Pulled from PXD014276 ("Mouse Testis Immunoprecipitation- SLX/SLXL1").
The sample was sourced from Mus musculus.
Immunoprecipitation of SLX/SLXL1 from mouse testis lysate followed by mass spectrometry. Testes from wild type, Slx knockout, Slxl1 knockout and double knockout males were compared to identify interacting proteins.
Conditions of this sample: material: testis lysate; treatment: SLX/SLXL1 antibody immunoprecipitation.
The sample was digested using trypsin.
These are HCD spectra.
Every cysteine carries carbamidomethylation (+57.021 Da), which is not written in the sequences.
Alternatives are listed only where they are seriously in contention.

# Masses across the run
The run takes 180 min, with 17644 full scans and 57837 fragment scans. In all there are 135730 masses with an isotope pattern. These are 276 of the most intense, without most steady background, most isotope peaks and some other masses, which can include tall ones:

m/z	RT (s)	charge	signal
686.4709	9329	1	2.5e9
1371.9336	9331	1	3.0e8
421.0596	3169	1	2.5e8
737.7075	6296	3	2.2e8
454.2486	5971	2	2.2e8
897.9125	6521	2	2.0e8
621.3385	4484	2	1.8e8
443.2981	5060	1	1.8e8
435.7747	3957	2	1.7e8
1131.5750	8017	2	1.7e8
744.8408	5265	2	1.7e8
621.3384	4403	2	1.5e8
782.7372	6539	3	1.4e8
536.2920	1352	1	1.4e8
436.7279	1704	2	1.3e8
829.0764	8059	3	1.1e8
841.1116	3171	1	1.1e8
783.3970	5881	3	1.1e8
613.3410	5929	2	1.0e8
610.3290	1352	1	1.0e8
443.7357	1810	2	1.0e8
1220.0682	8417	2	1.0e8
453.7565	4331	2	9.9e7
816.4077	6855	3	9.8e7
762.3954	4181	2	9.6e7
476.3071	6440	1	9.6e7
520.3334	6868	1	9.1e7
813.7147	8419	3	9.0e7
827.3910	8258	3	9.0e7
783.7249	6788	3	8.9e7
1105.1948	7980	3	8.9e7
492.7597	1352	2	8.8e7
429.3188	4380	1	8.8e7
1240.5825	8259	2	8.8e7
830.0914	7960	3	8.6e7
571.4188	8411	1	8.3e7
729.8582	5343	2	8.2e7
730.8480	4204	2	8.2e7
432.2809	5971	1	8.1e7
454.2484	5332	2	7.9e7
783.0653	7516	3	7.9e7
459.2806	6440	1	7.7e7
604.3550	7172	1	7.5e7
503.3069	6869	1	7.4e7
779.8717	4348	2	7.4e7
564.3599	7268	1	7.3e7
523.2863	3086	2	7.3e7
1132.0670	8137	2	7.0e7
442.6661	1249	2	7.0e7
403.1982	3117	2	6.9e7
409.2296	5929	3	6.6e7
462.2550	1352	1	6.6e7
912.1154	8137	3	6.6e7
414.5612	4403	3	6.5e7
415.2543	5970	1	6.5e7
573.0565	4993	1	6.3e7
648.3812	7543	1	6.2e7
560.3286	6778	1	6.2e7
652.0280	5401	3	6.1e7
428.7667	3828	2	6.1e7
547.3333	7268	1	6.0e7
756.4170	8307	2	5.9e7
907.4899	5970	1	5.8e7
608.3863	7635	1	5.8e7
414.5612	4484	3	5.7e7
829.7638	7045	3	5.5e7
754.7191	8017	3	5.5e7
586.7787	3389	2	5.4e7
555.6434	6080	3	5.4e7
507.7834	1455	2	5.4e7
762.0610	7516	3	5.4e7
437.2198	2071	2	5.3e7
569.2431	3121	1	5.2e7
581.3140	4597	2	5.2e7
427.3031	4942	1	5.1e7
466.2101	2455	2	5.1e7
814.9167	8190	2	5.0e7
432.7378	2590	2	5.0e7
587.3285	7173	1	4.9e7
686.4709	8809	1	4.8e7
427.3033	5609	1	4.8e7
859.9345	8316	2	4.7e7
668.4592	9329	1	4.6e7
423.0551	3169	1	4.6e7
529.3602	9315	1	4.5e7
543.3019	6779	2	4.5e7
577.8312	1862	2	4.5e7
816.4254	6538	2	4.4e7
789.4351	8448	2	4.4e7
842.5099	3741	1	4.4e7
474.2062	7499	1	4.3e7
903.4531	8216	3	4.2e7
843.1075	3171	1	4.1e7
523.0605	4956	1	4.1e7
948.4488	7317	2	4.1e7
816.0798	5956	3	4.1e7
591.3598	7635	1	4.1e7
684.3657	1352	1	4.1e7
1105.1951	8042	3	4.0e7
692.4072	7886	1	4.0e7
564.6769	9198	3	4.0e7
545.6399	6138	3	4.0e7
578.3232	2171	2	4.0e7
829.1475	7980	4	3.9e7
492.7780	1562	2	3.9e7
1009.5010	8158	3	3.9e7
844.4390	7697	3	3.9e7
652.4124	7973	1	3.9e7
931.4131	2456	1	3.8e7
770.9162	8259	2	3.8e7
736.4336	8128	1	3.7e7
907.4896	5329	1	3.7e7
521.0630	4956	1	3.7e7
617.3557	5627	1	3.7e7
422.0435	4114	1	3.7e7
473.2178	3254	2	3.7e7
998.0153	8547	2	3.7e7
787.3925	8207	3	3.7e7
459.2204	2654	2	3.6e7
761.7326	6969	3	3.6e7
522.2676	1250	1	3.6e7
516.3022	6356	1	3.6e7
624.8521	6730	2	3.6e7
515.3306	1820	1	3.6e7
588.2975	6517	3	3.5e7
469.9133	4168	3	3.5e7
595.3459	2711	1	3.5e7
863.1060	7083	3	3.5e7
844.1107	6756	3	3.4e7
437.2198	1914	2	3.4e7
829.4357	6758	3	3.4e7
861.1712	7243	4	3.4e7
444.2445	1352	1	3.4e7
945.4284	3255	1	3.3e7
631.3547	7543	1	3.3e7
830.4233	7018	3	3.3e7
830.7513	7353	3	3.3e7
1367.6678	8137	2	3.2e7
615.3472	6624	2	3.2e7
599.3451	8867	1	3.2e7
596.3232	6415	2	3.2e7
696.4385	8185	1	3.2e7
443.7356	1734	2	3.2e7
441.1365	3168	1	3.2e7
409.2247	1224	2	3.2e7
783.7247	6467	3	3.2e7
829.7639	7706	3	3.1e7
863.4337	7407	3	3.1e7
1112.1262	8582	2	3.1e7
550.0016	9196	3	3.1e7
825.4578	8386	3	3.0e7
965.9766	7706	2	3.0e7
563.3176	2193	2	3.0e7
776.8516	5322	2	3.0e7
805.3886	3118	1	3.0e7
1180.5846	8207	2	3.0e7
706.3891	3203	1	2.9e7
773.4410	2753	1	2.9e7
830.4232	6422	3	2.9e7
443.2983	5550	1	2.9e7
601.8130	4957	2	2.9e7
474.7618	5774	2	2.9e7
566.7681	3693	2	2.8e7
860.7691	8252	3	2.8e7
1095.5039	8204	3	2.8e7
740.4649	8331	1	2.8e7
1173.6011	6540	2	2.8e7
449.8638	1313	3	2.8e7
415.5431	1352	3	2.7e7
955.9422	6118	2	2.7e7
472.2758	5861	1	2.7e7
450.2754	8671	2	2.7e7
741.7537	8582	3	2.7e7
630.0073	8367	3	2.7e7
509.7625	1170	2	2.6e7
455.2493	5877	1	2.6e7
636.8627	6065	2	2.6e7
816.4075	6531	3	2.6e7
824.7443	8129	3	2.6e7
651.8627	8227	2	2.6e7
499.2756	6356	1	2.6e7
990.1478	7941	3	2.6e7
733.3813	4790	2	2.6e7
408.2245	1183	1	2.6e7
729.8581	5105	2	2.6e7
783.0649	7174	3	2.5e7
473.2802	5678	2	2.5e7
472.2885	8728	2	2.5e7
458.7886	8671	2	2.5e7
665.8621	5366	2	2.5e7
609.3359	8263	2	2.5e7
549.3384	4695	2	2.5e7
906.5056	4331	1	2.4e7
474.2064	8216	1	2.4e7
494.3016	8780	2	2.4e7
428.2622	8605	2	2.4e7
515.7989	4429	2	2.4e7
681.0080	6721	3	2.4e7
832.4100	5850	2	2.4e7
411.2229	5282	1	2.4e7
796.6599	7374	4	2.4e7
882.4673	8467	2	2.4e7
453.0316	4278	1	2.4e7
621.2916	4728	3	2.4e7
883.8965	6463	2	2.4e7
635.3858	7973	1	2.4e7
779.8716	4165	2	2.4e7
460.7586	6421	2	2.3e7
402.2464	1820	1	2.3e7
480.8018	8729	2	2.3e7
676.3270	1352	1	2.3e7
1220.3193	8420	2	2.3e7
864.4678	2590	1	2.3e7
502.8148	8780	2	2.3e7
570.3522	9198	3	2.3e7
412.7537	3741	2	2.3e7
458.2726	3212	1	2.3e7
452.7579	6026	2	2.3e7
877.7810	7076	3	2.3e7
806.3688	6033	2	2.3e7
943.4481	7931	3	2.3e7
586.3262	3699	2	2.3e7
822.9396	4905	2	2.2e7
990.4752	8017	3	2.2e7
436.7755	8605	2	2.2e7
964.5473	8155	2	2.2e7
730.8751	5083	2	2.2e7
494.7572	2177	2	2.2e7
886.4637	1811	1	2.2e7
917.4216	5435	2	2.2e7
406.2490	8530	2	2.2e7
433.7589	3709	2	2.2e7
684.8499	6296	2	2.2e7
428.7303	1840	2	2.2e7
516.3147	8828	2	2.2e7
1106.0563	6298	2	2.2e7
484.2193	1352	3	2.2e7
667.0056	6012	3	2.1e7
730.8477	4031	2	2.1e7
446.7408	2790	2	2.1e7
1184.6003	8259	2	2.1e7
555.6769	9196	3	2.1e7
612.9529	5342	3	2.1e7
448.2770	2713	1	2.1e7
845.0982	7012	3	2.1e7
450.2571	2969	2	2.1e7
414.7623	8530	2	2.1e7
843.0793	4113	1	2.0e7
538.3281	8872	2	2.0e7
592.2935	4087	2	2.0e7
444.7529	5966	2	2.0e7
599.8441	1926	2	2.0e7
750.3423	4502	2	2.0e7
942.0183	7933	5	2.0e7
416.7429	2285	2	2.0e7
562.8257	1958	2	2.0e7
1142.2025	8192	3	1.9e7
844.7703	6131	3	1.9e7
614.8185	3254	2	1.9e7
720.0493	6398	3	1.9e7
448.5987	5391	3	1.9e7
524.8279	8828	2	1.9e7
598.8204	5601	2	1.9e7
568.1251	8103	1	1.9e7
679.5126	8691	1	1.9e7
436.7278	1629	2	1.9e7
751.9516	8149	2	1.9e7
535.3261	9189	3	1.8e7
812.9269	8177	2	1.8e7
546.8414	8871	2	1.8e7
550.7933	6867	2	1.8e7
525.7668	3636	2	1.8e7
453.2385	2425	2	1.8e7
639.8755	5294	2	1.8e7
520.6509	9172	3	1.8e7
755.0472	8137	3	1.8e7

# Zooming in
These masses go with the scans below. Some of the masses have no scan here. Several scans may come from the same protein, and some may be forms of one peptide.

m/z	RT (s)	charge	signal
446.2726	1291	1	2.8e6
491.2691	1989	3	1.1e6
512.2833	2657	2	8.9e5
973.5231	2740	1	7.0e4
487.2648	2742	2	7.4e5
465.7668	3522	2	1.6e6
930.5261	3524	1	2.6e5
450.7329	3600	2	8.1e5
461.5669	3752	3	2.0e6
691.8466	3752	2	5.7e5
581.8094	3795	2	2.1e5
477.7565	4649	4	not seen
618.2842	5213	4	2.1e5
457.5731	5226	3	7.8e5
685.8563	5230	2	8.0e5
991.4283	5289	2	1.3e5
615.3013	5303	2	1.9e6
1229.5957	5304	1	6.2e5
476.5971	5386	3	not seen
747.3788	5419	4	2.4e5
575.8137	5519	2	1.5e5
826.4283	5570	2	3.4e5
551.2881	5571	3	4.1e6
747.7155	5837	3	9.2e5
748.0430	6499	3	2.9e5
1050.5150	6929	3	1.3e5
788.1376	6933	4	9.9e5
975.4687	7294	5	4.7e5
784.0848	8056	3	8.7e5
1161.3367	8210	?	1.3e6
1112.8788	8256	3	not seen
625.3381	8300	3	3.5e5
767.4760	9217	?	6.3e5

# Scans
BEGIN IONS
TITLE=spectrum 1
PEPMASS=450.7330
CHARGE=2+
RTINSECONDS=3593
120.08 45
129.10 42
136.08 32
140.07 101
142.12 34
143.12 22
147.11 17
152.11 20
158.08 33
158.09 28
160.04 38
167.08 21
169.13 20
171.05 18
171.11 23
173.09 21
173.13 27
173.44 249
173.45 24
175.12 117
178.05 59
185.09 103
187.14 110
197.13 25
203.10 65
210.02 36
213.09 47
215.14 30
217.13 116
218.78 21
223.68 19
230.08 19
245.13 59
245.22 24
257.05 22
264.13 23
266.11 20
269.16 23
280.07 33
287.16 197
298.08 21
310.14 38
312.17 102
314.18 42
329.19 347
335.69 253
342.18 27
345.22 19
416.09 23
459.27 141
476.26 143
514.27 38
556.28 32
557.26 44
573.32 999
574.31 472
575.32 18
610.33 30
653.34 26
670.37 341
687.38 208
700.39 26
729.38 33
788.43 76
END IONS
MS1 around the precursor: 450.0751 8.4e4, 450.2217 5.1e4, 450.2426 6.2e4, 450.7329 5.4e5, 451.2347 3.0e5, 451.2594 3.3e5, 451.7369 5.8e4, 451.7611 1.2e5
Potential peptides:
* ETPPFPGR - almost certain
Protein: Leucine-rich repeat-containing protein 49 (Lrrc49, Q91YK0)
Assignments: y5 573.32, y3 329.19, y6 670.37, y6++ 335.69, y5++ 287.16, y4 476.26, y1 175.12, internal-PF-CO 217.13, y3-NH3 312.17, a2 203.10, internal-PF 245.13, b2-H2O 213.09, Imm-F 120.08, b3-H2O 310.14, y5-NH3 556.28, y1-NH3 158.09, internal-PPF 342.18, y6-NH3 653.34

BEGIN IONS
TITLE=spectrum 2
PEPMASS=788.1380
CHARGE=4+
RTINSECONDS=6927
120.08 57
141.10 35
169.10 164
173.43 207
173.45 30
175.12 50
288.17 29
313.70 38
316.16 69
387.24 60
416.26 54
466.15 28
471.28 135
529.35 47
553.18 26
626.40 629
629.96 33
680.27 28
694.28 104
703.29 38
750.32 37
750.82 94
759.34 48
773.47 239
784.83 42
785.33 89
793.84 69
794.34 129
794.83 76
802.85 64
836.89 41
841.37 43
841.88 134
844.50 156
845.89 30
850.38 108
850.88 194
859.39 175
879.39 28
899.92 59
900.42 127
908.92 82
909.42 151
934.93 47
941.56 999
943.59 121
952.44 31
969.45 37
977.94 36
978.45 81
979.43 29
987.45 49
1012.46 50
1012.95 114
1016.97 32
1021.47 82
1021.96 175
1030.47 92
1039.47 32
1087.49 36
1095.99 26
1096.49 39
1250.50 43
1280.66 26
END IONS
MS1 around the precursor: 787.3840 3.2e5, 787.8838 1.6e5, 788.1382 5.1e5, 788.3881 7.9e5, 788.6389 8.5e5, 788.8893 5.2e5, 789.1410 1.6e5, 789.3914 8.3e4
Potential peptides:
* QGCHSAGPNVSGDHISLVSSSMPAFPILQR - highly likely
Protein: a variant or close relative of Leucine-rich repeat-containing protein 49 (Lrrc49, Q91YK0)
Assignments: y8 941.56, y5 626.40, y6 773.47, b17-NH3++ 850.88, b17++ 859.39, internal-PA 169.10, y7 844.50, b18++ 13C 909.42, y8++ 471.28, b16-NH3++ 794.34, b18-NH3++ 900.42, b17-H2O++ 850.38, b14-NH3++ 694.28, b15-NH3++ 750.82, b21-H2O++ 1030.47, b18++ 908.92, internal-PAF 316.16, b16-H2O++ 793.84, b16++ 802.85, y6++ 387.24, b18-H2O++ 899.92, Imm-F 120.08, y3 416.26, y1 175.12, b20-NH3++ 987.45, b15++ 759.34, y4 529.35, b13-NH3 1250.50, b22-NH3++ 1096.49, y5++ 313.70, b15-H2O++ 750.32, internal-PA-CO 141.10, b21++ 1039.47, b19++ 952.44, b4-NH3 466.15, b22-H2O++ 1095.99, b5-NH3 553.18

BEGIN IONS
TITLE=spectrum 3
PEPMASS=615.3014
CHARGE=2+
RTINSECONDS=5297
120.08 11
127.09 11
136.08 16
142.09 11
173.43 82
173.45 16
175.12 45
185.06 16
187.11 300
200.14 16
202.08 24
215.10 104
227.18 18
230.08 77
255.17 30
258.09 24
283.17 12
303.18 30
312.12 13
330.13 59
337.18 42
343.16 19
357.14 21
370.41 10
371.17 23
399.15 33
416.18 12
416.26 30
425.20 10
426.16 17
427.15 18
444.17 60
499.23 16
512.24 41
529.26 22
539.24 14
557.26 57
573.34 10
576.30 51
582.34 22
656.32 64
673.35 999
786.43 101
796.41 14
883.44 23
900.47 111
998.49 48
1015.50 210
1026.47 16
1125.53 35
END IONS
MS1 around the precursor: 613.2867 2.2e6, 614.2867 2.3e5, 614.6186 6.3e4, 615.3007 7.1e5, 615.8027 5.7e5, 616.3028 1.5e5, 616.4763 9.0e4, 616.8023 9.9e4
Potential peptides:
* DVDNLPCLQR - almost certain
Protein: Leucine-rich repeat-containing protein 49 (Lrrc49, Q91YK0)
Assignments: y5 673.35, a2 187.11, y8 1015.50, y7 900.47, b2 215.10, y6 786.43, internal-DN 230.08, y5-NH3 656.32, b4 444.17, b3 330.13, b5 557.26, y4 576.30, y1 175.12, y5++ 337.18, y2 303.18, y3 416.26, internal-DN-CO 202.08, internal-PC 258.09, internal-LPC 371.17, y7-NH3 883.44, a5 529.26, internal-DNL 343.16, b4-NH3 427.15, b4-H2O 426.16, internal-PCLQ 499.23, b5-H2O 539.24, b3-H2O 312.12

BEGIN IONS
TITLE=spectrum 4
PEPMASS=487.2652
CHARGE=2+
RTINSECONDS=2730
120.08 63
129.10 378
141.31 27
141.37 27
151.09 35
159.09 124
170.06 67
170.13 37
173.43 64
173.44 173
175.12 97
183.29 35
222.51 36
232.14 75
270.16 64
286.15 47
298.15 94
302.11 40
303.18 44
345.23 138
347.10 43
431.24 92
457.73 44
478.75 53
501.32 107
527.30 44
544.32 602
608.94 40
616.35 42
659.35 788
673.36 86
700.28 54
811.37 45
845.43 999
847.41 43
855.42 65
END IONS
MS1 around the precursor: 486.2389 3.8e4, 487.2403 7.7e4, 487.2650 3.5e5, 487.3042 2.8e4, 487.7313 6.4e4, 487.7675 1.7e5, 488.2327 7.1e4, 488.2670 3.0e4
Potential peptides:
* KWDLQQR - almost certain
Protein: Leucine-rich repeat-containing protein 49 (Lrrc49, Q91YK0)
Assignments: y6 845.43, y5 659.35, y4 544.32, Imm-W 159.09, y1 175.12, b2-NH3 298.15, y3 431.24, precursor-NH3++ 478.75, y2-NH3 286.15, y4-NH3 527.30, y2 303.18, internal-WD 302.11

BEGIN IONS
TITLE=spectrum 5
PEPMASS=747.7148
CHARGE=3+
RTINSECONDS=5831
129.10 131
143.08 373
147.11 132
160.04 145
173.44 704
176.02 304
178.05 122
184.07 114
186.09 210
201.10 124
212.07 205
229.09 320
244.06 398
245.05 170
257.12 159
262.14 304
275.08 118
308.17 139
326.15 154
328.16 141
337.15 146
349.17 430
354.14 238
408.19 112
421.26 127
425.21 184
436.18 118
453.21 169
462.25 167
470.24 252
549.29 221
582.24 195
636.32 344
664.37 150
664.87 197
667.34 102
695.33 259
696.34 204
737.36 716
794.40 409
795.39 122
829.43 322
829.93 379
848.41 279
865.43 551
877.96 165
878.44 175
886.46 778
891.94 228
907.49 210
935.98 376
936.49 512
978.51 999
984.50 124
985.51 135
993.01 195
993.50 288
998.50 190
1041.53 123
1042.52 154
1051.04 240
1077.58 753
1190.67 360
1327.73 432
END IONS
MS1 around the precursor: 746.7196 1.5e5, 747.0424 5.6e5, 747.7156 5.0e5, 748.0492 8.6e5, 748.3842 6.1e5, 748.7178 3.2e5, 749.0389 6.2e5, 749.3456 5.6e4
Potential peptides:
* AANNVNCGLHLVIQTSSLSDK - almost certain
Protein: Leucine-rich repeat-containing protein 49 (Lrrc49, Q91YK0)
Assignments: y9 978.51, y16++ 886.46, y10 1077.58, y7 737.36, y8 865.43, y17++ 13C 936.49, y12 1327.73, y3 349.17, b15-H2O++ 794.40, y15++ 13C 829.93, y17++ 935.98, b2 143.08, y11 1190.67, y6 636.32, y15++ 829.43, internal-NN 229.09, y2 262.14, y8-NH3 848.41, b5 470.24, b4-NH3 354.14, y5 549.29, internal-AN 186.09, y12++ 13C 664.87, y18++ 993.01, b5-NH3 453.21, y4 462.25, b3 257.12, y12++ 664.37, internal-NNV 328.16, internal-GLH 308.17, y1 147.11, y1-H2O 129.10, internal-GLHL 421.26, y18-NH3++ 984.50, internal-NN-CO 201.10, y19-NH3++ 1041.53, internal-NC 275.08

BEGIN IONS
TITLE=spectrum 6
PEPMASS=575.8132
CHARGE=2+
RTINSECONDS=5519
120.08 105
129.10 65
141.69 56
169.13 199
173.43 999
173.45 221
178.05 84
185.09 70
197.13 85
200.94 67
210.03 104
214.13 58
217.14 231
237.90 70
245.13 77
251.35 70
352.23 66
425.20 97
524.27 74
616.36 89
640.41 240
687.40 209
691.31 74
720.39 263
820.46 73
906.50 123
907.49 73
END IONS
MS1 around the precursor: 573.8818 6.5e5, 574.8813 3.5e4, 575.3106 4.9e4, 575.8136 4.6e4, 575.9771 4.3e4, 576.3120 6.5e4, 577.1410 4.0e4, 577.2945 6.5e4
Potential peptides:
* IMSVPVVYDK - highly likely
Protein: Beta-gamma crystallin domain containing 3 (Crybg3, A0A338P6N4)
Assignments: y6 720.39, a2 217.14, y8 906.50, y3 425.20, b2 245.13, y4 524.27, y1-H2O 129.10

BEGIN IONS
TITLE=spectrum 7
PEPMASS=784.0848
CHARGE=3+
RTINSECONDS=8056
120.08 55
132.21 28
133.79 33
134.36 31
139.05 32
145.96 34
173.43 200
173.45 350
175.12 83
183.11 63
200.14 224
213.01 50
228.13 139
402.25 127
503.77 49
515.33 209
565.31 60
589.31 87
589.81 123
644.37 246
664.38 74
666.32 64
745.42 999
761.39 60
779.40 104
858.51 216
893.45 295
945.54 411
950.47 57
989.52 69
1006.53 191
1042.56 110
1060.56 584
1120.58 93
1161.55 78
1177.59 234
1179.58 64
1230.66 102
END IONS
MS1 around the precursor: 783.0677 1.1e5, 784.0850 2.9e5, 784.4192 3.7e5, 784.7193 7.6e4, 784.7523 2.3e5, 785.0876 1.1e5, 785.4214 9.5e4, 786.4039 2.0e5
Potential peptides:
* NLLSHVDNLNGLDSLTELNLR - almost certain
Protein: Leucine-rich repeat-containing protein 49 (Lrrc49, Q91YK0)
Assignments: y6 745.42, y9 1060.56, y8 945.54, b8 893.45, y5 644.37, b11 1177.59, a2 200.14, y7 858.51, y4 515.33, b9 1006.53, b2 228.13, y3 402.25, b11++ 13C 589.81, y9-H2O 1042.56, b7 779.40, y11 1230.66, b10 1120.58, b11++ 589.31, y1 175.12, b6 664.38, b9-NH3 989.52, b7-H2O 761.39, b5 565.31, b9++ 503.77

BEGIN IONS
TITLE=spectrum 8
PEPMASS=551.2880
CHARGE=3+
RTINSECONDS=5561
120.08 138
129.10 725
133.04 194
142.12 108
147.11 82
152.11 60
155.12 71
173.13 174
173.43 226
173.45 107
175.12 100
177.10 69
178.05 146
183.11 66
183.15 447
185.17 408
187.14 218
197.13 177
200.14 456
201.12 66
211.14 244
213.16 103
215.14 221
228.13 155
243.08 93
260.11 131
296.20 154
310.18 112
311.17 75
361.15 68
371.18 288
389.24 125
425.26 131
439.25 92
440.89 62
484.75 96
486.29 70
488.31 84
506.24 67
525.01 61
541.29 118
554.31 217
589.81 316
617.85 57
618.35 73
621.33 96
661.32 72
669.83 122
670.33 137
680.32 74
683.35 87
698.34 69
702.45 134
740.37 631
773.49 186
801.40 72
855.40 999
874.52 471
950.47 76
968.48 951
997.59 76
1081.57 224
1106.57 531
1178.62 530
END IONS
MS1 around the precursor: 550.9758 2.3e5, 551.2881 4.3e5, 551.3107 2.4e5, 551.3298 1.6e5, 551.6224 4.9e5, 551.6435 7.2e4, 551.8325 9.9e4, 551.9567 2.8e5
Potential peptides:
* LTVCPIIDGEEHLR - almost certain
Protein: Leucine-rich repeat-containing protein 49 (Lrrc49, Q91YK0)
Assignments: y7 855.40, y8 968.48, y6 740.37, y10 1178.62, internal-PI-CO 183.15, y10++ 589.81, internal-CPI 371.18, internal-PI 211.14, y9 1081.57, b2 215.14, a2 187.14, y4 554.31, Imm-C(cam) 133.04, b2-H2O 197.13, internal-TV-CO 173.13, b3-H2O 296.20, y11++ 13C 670.33, y3 425.26, internal-VC 260.11, y11++ 669.83, y9++ 541.29, y1 175.12, y8++ 484.75, internal-PIID 439.25, y5 683.35, y8-H2O 950.47, y11-NH3++ 661.32, internal-TVC 361.15, internal-TV-H2O 183.11, internal-TV 201.12

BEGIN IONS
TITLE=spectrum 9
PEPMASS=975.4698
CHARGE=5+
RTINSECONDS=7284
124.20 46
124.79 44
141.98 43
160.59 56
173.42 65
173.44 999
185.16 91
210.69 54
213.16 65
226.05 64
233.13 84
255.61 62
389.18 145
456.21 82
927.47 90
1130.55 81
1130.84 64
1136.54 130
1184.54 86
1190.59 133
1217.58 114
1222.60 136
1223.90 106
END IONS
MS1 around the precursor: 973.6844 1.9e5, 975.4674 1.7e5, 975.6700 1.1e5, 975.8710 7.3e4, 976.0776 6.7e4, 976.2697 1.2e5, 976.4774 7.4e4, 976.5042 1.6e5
Potential peptides: not identified

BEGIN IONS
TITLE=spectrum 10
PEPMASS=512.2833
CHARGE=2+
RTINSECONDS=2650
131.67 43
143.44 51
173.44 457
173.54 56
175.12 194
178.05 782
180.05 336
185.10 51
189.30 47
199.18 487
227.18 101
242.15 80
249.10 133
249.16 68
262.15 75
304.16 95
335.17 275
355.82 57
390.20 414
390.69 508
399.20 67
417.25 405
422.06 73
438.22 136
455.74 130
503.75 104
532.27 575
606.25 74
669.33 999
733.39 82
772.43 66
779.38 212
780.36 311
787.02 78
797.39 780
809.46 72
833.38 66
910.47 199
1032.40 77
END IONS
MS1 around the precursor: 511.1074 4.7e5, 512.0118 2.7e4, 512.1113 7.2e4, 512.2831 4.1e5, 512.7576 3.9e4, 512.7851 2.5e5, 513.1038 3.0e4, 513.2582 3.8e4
Potential peptides:
* LLQHDLER - almost certain
Protein: Leucine-rich repeat-containing protein 49 (Lrrc49, Q91YK0)
Assignments: y5 669.33, y6 797.39, y4 532.27, y6-NH3++ 390.69, a2 199.18, y6-H2O++ 390.20, y3 417.25, y6-NH3 780.36, y5++ 335.17, y6-H2O 779.38, y7 910.47, y1 175.12, y7++ 455.74, b2 227.18, y2 304.16, internal-LQ 242.15, y6++ 399.20

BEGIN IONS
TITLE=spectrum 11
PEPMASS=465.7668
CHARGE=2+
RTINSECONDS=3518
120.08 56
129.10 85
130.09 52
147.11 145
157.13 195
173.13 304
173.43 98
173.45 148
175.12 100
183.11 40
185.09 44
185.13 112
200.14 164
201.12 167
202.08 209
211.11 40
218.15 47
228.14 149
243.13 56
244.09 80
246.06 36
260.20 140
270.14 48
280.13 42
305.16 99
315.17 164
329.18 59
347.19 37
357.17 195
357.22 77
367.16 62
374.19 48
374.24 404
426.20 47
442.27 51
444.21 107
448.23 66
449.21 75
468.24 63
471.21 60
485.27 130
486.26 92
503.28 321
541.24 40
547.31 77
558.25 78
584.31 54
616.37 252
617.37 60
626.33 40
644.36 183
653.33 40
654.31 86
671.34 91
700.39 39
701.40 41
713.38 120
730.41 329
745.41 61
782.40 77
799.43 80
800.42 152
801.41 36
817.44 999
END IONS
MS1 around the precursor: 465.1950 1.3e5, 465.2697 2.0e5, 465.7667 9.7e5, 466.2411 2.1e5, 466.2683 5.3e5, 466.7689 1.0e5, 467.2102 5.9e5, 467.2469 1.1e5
Potential peptides:
* ISNLENLK - almost certain
Protein: Leucine-rich repeat-containing protein 49 (Lrrc49, Q91YK0)
Assignments: y7 817.44, y3 374.24, y6 730.41, y4 503.28, a2 173.13, y5 616.37, internal-SN 202.08, b2 201.12, b3 315.17, internal-NL-CO 200.14, y7-NH3 800.42, internal-NL 228.14, y1 147.11, y2 260.20, y4-H2O 485.27, y6-NH3 713.38, internal-SNLE 444.21, y4-NH3 486.26, b6 671.34, b6-NH3 654.31, y1-H2O 129.10, y7-H2O 799.43, internal-EN 244.09, y3-NH3 357.22, internal-LE 243.13, y1-NH3 130.09, b6-H2O 653.33, b2-H2O 183.11

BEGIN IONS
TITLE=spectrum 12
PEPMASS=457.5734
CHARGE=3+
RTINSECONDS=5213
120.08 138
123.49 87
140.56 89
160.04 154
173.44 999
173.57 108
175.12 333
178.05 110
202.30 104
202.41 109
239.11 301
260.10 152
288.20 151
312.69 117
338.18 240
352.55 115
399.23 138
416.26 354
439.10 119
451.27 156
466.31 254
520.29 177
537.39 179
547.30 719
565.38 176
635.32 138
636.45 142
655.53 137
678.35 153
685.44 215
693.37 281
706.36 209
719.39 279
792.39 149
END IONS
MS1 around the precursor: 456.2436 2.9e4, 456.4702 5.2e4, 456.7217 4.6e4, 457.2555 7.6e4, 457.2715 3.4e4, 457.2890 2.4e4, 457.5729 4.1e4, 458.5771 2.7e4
Potential peptides:
* HTVLQNMMQLR - almost certain
Protein: Leucine-rich repeat-containing protein 49 (Lrrc49, Q91YK0)
Assignments: y4 547.30, y3 416.26, y1 175.12, b2 239.11, b6 693.37, b3 338.18, b4 451.27, y5 678.35, internal-MQ 260.10, y2 288.20, y6 792.39, y3-NH3 399.23

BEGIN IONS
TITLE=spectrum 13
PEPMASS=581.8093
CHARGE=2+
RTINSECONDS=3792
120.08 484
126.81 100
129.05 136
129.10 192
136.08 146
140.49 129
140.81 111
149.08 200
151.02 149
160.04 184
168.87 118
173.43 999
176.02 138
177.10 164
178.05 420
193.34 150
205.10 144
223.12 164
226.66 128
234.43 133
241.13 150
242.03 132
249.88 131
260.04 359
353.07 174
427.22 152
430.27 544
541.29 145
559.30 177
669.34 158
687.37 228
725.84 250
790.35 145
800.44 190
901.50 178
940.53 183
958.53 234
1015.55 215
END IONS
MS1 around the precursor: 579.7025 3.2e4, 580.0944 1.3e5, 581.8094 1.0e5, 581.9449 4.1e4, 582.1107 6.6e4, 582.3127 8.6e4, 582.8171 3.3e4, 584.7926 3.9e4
Potential peptides:
* FGGTLQEPVSK - almost certain
Protein: Beta-gamma crystallin domain containing 3 (Crybg3, A0A338P6N4)
Assignments: y4 430.27, Imm-F 120.08, y9 958.53, y6 687.37, y10 1015.55, y1-H2O 129.10, y7 800.44, y8 901.50, y5 559.30, a2 177.10, y6-H2O 669.34, y5-H2O 541.29, b2 205.10

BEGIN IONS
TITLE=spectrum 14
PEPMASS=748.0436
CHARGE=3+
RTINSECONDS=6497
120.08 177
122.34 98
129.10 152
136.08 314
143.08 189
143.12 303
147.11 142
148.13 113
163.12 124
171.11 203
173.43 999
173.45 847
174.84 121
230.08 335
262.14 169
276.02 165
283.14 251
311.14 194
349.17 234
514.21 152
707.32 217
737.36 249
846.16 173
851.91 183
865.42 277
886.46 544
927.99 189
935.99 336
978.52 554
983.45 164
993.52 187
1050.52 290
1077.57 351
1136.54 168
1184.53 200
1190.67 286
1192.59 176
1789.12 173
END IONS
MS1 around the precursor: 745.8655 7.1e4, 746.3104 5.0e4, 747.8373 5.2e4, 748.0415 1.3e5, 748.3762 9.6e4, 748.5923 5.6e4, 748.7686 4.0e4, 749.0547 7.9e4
Potential peptides:
* AAN[+0.9840]NVNCGLHLVIQTSSLSDK - about even
* AANN[+0.9840]VNCGLHLVIQTSSLSDK - about even
Protein: Leucine-rich repeat-containing protein 49 (Lrrc49, Q91YK0)
Assignments, assuming the first: y9 978.52, y16++ 886.46, y10 1077.57, y17++ 935.99, y19++ 1050.52, y11 1190.67, y8 865.42, y7 737.36, y3 349.17, b2 143.08, y2 262.14, y1-H2O 129.10, y1 147.11

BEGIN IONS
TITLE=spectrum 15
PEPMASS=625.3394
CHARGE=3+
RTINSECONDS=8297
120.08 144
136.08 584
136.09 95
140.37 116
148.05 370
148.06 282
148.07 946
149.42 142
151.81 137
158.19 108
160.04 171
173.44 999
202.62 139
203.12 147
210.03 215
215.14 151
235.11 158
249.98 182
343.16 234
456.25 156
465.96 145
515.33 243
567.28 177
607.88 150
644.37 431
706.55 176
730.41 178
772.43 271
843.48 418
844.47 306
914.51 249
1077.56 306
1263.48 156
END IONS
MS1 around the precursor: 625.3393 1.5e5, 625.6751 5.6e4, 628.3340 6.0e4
Potential peptides:
* ELVNEVIYAAQENLIR - highly likely
Protein: Beta-gamma crystallin domain containing 3 (Crybg3, A0A338P6N4)
Assignments: Imm-Y 136.08, y5 644.37, y7 843.48, y9 1077.56, y6 772.43, y8 914.51, y4 515.33, internal-VNE 343.16, b5-H2O 567.28, b4 456.25, a2 215.14

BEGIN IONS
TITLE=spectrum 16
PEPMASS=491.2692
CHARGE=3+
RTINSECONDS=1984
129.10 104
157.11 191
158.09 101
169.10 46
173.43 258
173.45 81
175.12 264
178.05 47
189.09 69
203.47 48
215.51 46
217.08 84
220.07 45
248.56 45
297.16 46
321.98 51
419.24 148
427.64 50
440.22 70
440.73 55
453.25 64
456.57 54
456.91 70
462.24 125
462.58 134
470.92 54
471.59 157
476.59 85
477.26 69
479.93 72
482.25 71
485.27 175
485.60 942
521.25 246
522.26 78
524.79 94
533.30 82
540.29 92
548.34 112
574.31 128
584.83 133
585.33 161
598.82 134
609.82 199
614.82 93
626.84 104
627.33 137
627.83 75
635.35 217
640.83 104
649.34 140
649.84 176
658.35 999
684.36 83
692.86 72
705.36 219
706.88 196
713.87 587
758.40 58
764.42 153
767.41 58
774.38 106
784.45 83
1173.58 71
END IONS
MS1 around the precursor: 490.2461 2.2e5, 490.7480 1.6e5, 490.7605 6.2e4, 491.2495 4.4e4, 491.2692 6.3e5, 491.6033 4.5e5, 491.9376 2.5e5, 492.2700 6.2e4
Potential peptides:
* RRQVLMEQQQR - about even
Protein: Intersectin-2 (Itsn2, Q9Z0R6), if the peptide is right
Assignments: y10++ 658.35, precursor-NH3+++ 485.60, y1 175.12, b2++ 157.11, y10-NH3++ 649.84, precursor-H2O+++ 485.27, b9++ 585.33, b10++ 649.34, b10-NH3++ 640.83, y1-NH3 158.09, b6 784.45

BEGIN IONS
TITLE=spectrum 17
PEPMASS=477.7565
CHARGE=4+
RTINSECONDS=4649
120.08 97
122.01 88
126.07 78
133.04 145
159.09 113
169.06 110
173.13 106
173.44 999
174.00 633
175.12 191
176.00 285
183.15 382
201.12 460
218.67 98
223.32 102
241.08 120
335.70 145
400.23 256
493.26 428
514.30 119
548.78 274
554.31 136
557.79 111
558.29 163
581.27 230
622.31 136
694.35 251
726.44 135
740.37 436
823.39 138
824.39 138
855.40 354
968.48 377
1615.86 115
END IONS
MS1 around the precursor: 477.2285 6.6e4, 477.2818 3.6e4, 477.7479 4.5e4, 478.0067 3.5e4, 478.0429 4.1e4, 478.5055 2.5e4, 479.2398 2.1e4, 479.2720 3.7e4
Compared with scan 8, this peptide measures about 256.15 Da heavier. Recurring here: that scan's y1, y4, y6, y7 and y8.
Potential peptides:
* QKLTVCPIIDGEEHLR - highly likely
Protein: Leucine-rich repeat-containing protein 49 (Lrrc49, Q91YK0)
Assignments: y6 740.37, y8 968.48, y7 855.40, y1 175.12, Imm-C(cam) 133.04, y4 554.31, b2-H2O++ 120.08

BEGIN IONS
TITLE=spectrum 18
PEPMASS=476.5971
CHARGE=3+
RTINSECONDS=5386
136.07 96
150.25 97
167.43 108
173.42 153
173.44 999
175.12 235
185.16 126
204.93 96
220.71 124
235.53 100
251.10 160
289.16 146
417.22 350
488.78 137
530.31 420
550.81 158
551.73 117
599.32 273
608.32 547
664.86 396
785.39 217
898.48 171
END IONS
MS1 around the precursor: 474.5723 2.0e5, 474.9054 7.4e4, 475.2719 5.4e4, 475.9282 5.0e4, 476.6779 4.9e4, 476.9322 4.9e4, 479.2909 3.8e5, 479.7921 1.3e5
Potential peptides:
* VLDRDWLLQNR - almost certain
Protein: Beta-gamma crystallin domain containing 3 (Crybg3, A0A338P6N4)
Assignments: y9++ 608.32, y4 530.31, y10++ 664.86, y3 417.22, b5 599.32, y1 175.12, b6 785.39, b7 898.48, y8++ 550.81, y2 289.16, a2 185.16

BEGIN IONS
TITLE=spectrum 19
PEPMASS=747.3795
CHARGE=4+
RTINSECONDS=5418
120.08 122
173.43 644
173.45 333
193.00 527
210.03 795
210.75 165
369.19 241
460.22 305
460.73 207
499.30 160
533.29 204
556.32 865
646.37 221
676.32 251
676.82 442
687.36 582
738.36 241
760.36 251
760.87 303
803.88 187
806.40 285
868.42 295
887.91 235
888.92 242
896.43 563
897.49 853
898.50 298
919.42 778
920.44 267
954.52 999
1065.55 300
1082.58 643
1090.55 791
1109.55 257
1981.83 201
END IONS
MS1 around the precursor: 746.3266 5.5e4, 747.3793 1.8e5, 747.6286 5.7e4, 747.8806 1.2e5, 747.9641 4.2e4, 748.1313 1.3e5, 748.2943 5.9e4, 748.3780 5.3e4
Potential peptides:
* GMQGPPHPHGIQGGPASQGIQGPLMGLNPR - highly likely
Protein: pre-mRNA 3' end processing protein WDR33 (Wdr33, Q8K4P0)
Assignments: y9 954.52, y5 556.32, y8 897.49, y10 1082.58, y6 687.36, b19++ 896.43, b16++ 13C 760.87, y10-NH3 1065.55, b11 1109.55, b16++ 760.36, b14++ 676.32, y3-NH3 369.19, b19-NH3++ 887.91, y10-NH3++ 533.29, b17++ 803.88, y4 499.30

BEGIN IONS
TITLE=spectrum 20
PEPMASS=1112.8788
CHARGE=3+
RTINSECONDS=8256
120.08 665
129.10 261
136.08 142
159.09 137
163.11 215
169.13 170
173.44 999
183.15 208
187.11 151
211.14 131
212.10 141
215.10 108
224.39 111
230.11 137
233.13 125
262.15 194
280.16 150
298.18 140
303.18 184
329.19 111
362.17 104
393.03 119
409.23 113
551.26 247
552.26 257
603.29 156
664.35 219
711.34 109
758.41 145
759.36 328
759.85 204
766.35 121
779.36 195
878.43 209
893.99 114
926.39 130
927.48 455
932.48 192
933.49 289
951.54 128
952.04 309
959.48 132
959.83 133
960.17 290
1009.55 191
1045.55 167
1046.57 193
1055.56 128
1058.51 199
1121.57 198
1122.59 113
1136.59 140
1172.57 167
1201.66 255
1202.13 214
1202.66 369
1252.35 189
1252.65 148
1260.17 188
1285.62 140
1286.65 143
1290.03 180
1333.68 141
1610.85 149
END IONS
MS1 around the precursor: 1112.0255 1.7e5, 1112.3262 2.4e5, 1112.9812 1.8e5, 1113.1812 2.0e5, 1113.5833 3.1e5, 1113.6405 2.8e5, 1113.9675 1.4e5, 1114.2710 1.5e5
Potential peptides: no confident match

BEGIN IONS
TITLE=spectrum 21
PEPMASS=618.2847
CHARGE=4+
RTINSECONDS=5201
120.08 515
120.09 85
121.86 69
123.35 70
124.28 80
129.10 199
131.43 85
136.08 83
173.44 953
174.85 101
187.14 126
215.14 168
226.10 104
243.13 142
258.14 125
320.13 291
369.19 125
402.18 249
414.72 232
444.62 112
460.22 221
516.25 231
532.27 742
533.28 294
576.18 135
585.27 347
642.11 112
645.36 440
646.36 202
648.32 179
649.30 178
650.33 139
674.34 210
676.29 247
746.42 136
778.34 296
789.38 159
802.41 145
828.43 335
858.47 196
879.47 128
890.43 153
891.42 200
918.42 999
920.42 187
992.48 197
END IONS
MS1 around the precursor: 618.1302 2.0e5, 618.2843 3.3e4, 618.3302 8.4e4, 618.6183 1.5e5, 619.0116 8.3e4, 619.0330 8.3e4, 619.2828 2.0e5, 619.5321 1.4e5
Potential peptides: unassigned

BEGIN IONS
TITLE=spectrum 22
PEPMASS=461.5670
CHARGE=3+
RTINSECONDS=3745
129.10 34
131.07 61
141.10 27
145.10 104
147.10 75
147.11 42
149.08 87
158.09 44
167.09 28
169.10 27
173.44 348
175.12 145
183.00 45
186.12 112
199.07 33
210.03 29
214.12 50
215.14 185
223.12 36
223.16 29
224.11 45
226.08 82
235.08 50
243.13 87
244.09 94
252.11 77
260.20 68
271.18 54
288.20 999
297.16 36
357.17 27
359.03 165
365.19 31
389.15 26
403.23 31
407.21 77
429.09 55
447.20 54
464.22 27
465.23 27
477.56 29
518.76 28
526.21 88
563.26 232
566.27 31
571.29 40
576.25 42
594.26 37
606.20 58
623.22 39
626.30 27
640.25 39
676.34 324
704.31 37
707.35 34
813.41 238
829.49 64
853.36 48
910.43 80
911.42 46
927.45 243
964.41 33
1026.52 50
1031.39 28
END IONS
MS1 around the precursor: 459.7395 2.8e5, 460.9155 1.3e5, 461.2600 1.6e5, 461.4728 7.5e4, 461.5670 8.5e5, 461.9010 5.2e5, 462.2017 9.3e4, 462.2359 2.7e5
Potential peptides:
* IENVNHLCDLR - almost certain
Protein: Leucine-rich repeat-containing protein 49 (Lrrc49, Q91YK0)
Assignments: y2 288.20, y5 676.34, y7 927.45, y6 813.41, y4 563.26, a2 215.14, y1 175.12, internal-NV-CO 186.12, internal-EN 244.09, internal-HLCD 526.21, b2 243.13, internal-EN-H2O 226.08, y7-NH3 910.43, internal-NH 252.11, y6++ 407.21, y2-NH3 271.18, y8 1026.52, internal-NV 214.12, internal-NH-CO 224.11, y1-NH3 158.09, b6 707.35, internal-NHL 365.19, y3 403.23, b3 357.17, y10-H2O++ 626.30, y7++ 464.22

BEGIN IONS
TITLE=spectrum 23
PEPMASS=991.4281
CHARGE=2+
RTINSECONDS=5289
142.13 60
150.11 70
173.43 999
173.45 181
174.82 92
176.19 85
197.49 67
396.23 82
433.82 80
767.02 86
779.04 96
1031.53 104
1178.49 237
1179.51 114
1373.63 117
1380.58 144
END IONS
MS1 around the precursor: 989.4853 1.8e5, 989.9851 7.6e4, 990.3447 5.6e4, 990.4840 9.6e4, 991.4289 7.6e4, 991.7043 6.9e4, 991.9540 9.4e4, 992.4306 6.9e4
Potential peptides:
* IEMEVMAPEDSSGSTENR - about even
Protein: Beta-gamma crystallin domain containing 3 (Crybg3, A0A338P6N4), if the peptide is right
Assignments: y11 1178.49, y13 1380.58

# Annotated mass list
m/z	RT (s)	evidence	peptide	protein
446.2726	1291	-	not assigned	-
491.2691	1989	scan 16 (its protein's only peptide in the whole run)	RRQVLMEQQQR (only a guess)	Itsn2, if the peptide is right (rests on one peptide)
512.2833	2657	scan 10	LLQHDLER	Lrrc49
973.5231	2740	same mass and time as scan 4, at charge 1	KWDLQQR	Lrrc49
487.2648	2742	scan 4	KWDLQQR	Lrrc49
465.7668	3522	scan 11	ISNLENLK	Lrrc49
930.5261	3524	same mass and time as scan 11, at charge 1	ISNLENLK	Lrrc49
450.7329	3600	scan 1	ETPPFPGR	Lrrc49
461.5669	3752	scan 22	IENVNHLCDLR	Lrrc49
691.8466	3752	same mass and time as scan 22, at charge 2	IENVNHLCDLR	Lrrc49
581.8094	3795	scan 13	FGGTLQEPVSK	Crybg3
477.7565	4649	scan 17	QKLTVCPIIDGEEHLR	Lrrc49
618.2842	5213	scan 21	not assigned	-
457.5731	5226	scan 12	HTVLQNMMQLR	Lrrc49
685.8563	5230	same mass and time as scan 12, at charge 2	HTVLQNMMQLR	Lrrc49
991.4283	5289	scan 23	IEMEVMAPEDSSGSTENR (uncertain)	Crybg3, if the peptide is right
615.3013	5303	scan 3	DVDNLPCLQR	Lrrc49
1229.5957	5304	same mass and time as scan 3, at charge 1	DVDNLPCLQR	Lrrc49
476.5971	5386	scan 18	VLDRDWLLQNR	Crybg3
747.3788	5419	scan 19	GMQGPPHPHGIQGGPASQGIQGPLMGLNPR	Wdr33
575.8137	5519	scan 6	IMSVPVVYDK	Crybg3
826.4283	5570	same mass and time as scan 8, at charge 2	LTVCPIIDGEEHLR	Lrrc49
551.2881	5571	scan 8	LTVCPIIDGEEHLR	Lrrc49
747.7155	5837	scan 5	AANNVNCGLHLVIQTSSLSDK	Lrrc49
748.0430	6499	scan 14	AAN[+0.9840]NVNCGLHLVIQTSSLSDK (uncertain)	Lrrc49
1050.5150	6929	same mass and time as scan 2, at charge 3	QGCHSAGPNVSGDHISLVSSSMPAFPILQR	a variant or close relative of Lrrc49
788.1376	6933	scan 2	QGCHSAGPNVSGDHISLVSSSMPAFPILQR	a variant or close relative of Lrrc49
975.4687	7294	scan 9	not assigned	-
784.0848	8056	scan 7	NLLSHVDNLNGLDSLTELNLR	Lrrc49
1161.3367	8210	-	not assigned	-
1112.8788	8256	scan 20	not assigned	-
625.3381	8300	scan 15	ELVNEVIYAAQENLIR	Crybg3
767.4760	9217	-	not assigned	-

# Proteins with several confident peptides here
- Scans 1, 2, 3, 4, 5, 7, 8, 10, 11, 12, 14, 17 and 22: 12 peptides of Leucine-rich repeat-containing protein 49 (Lrrc49, Q91YK0) or of its close relatives.
- Scans 6, 13, 15 and 18: 4 peptides of Beta-gamma crystallin domain containing 3 (Crybg3, A0A338P6N4). These scans cover residues 1287-1302, 1947-1956, 2235-2245 and 2337-2347 of its 2952 residues. Scan 23 may belong here too.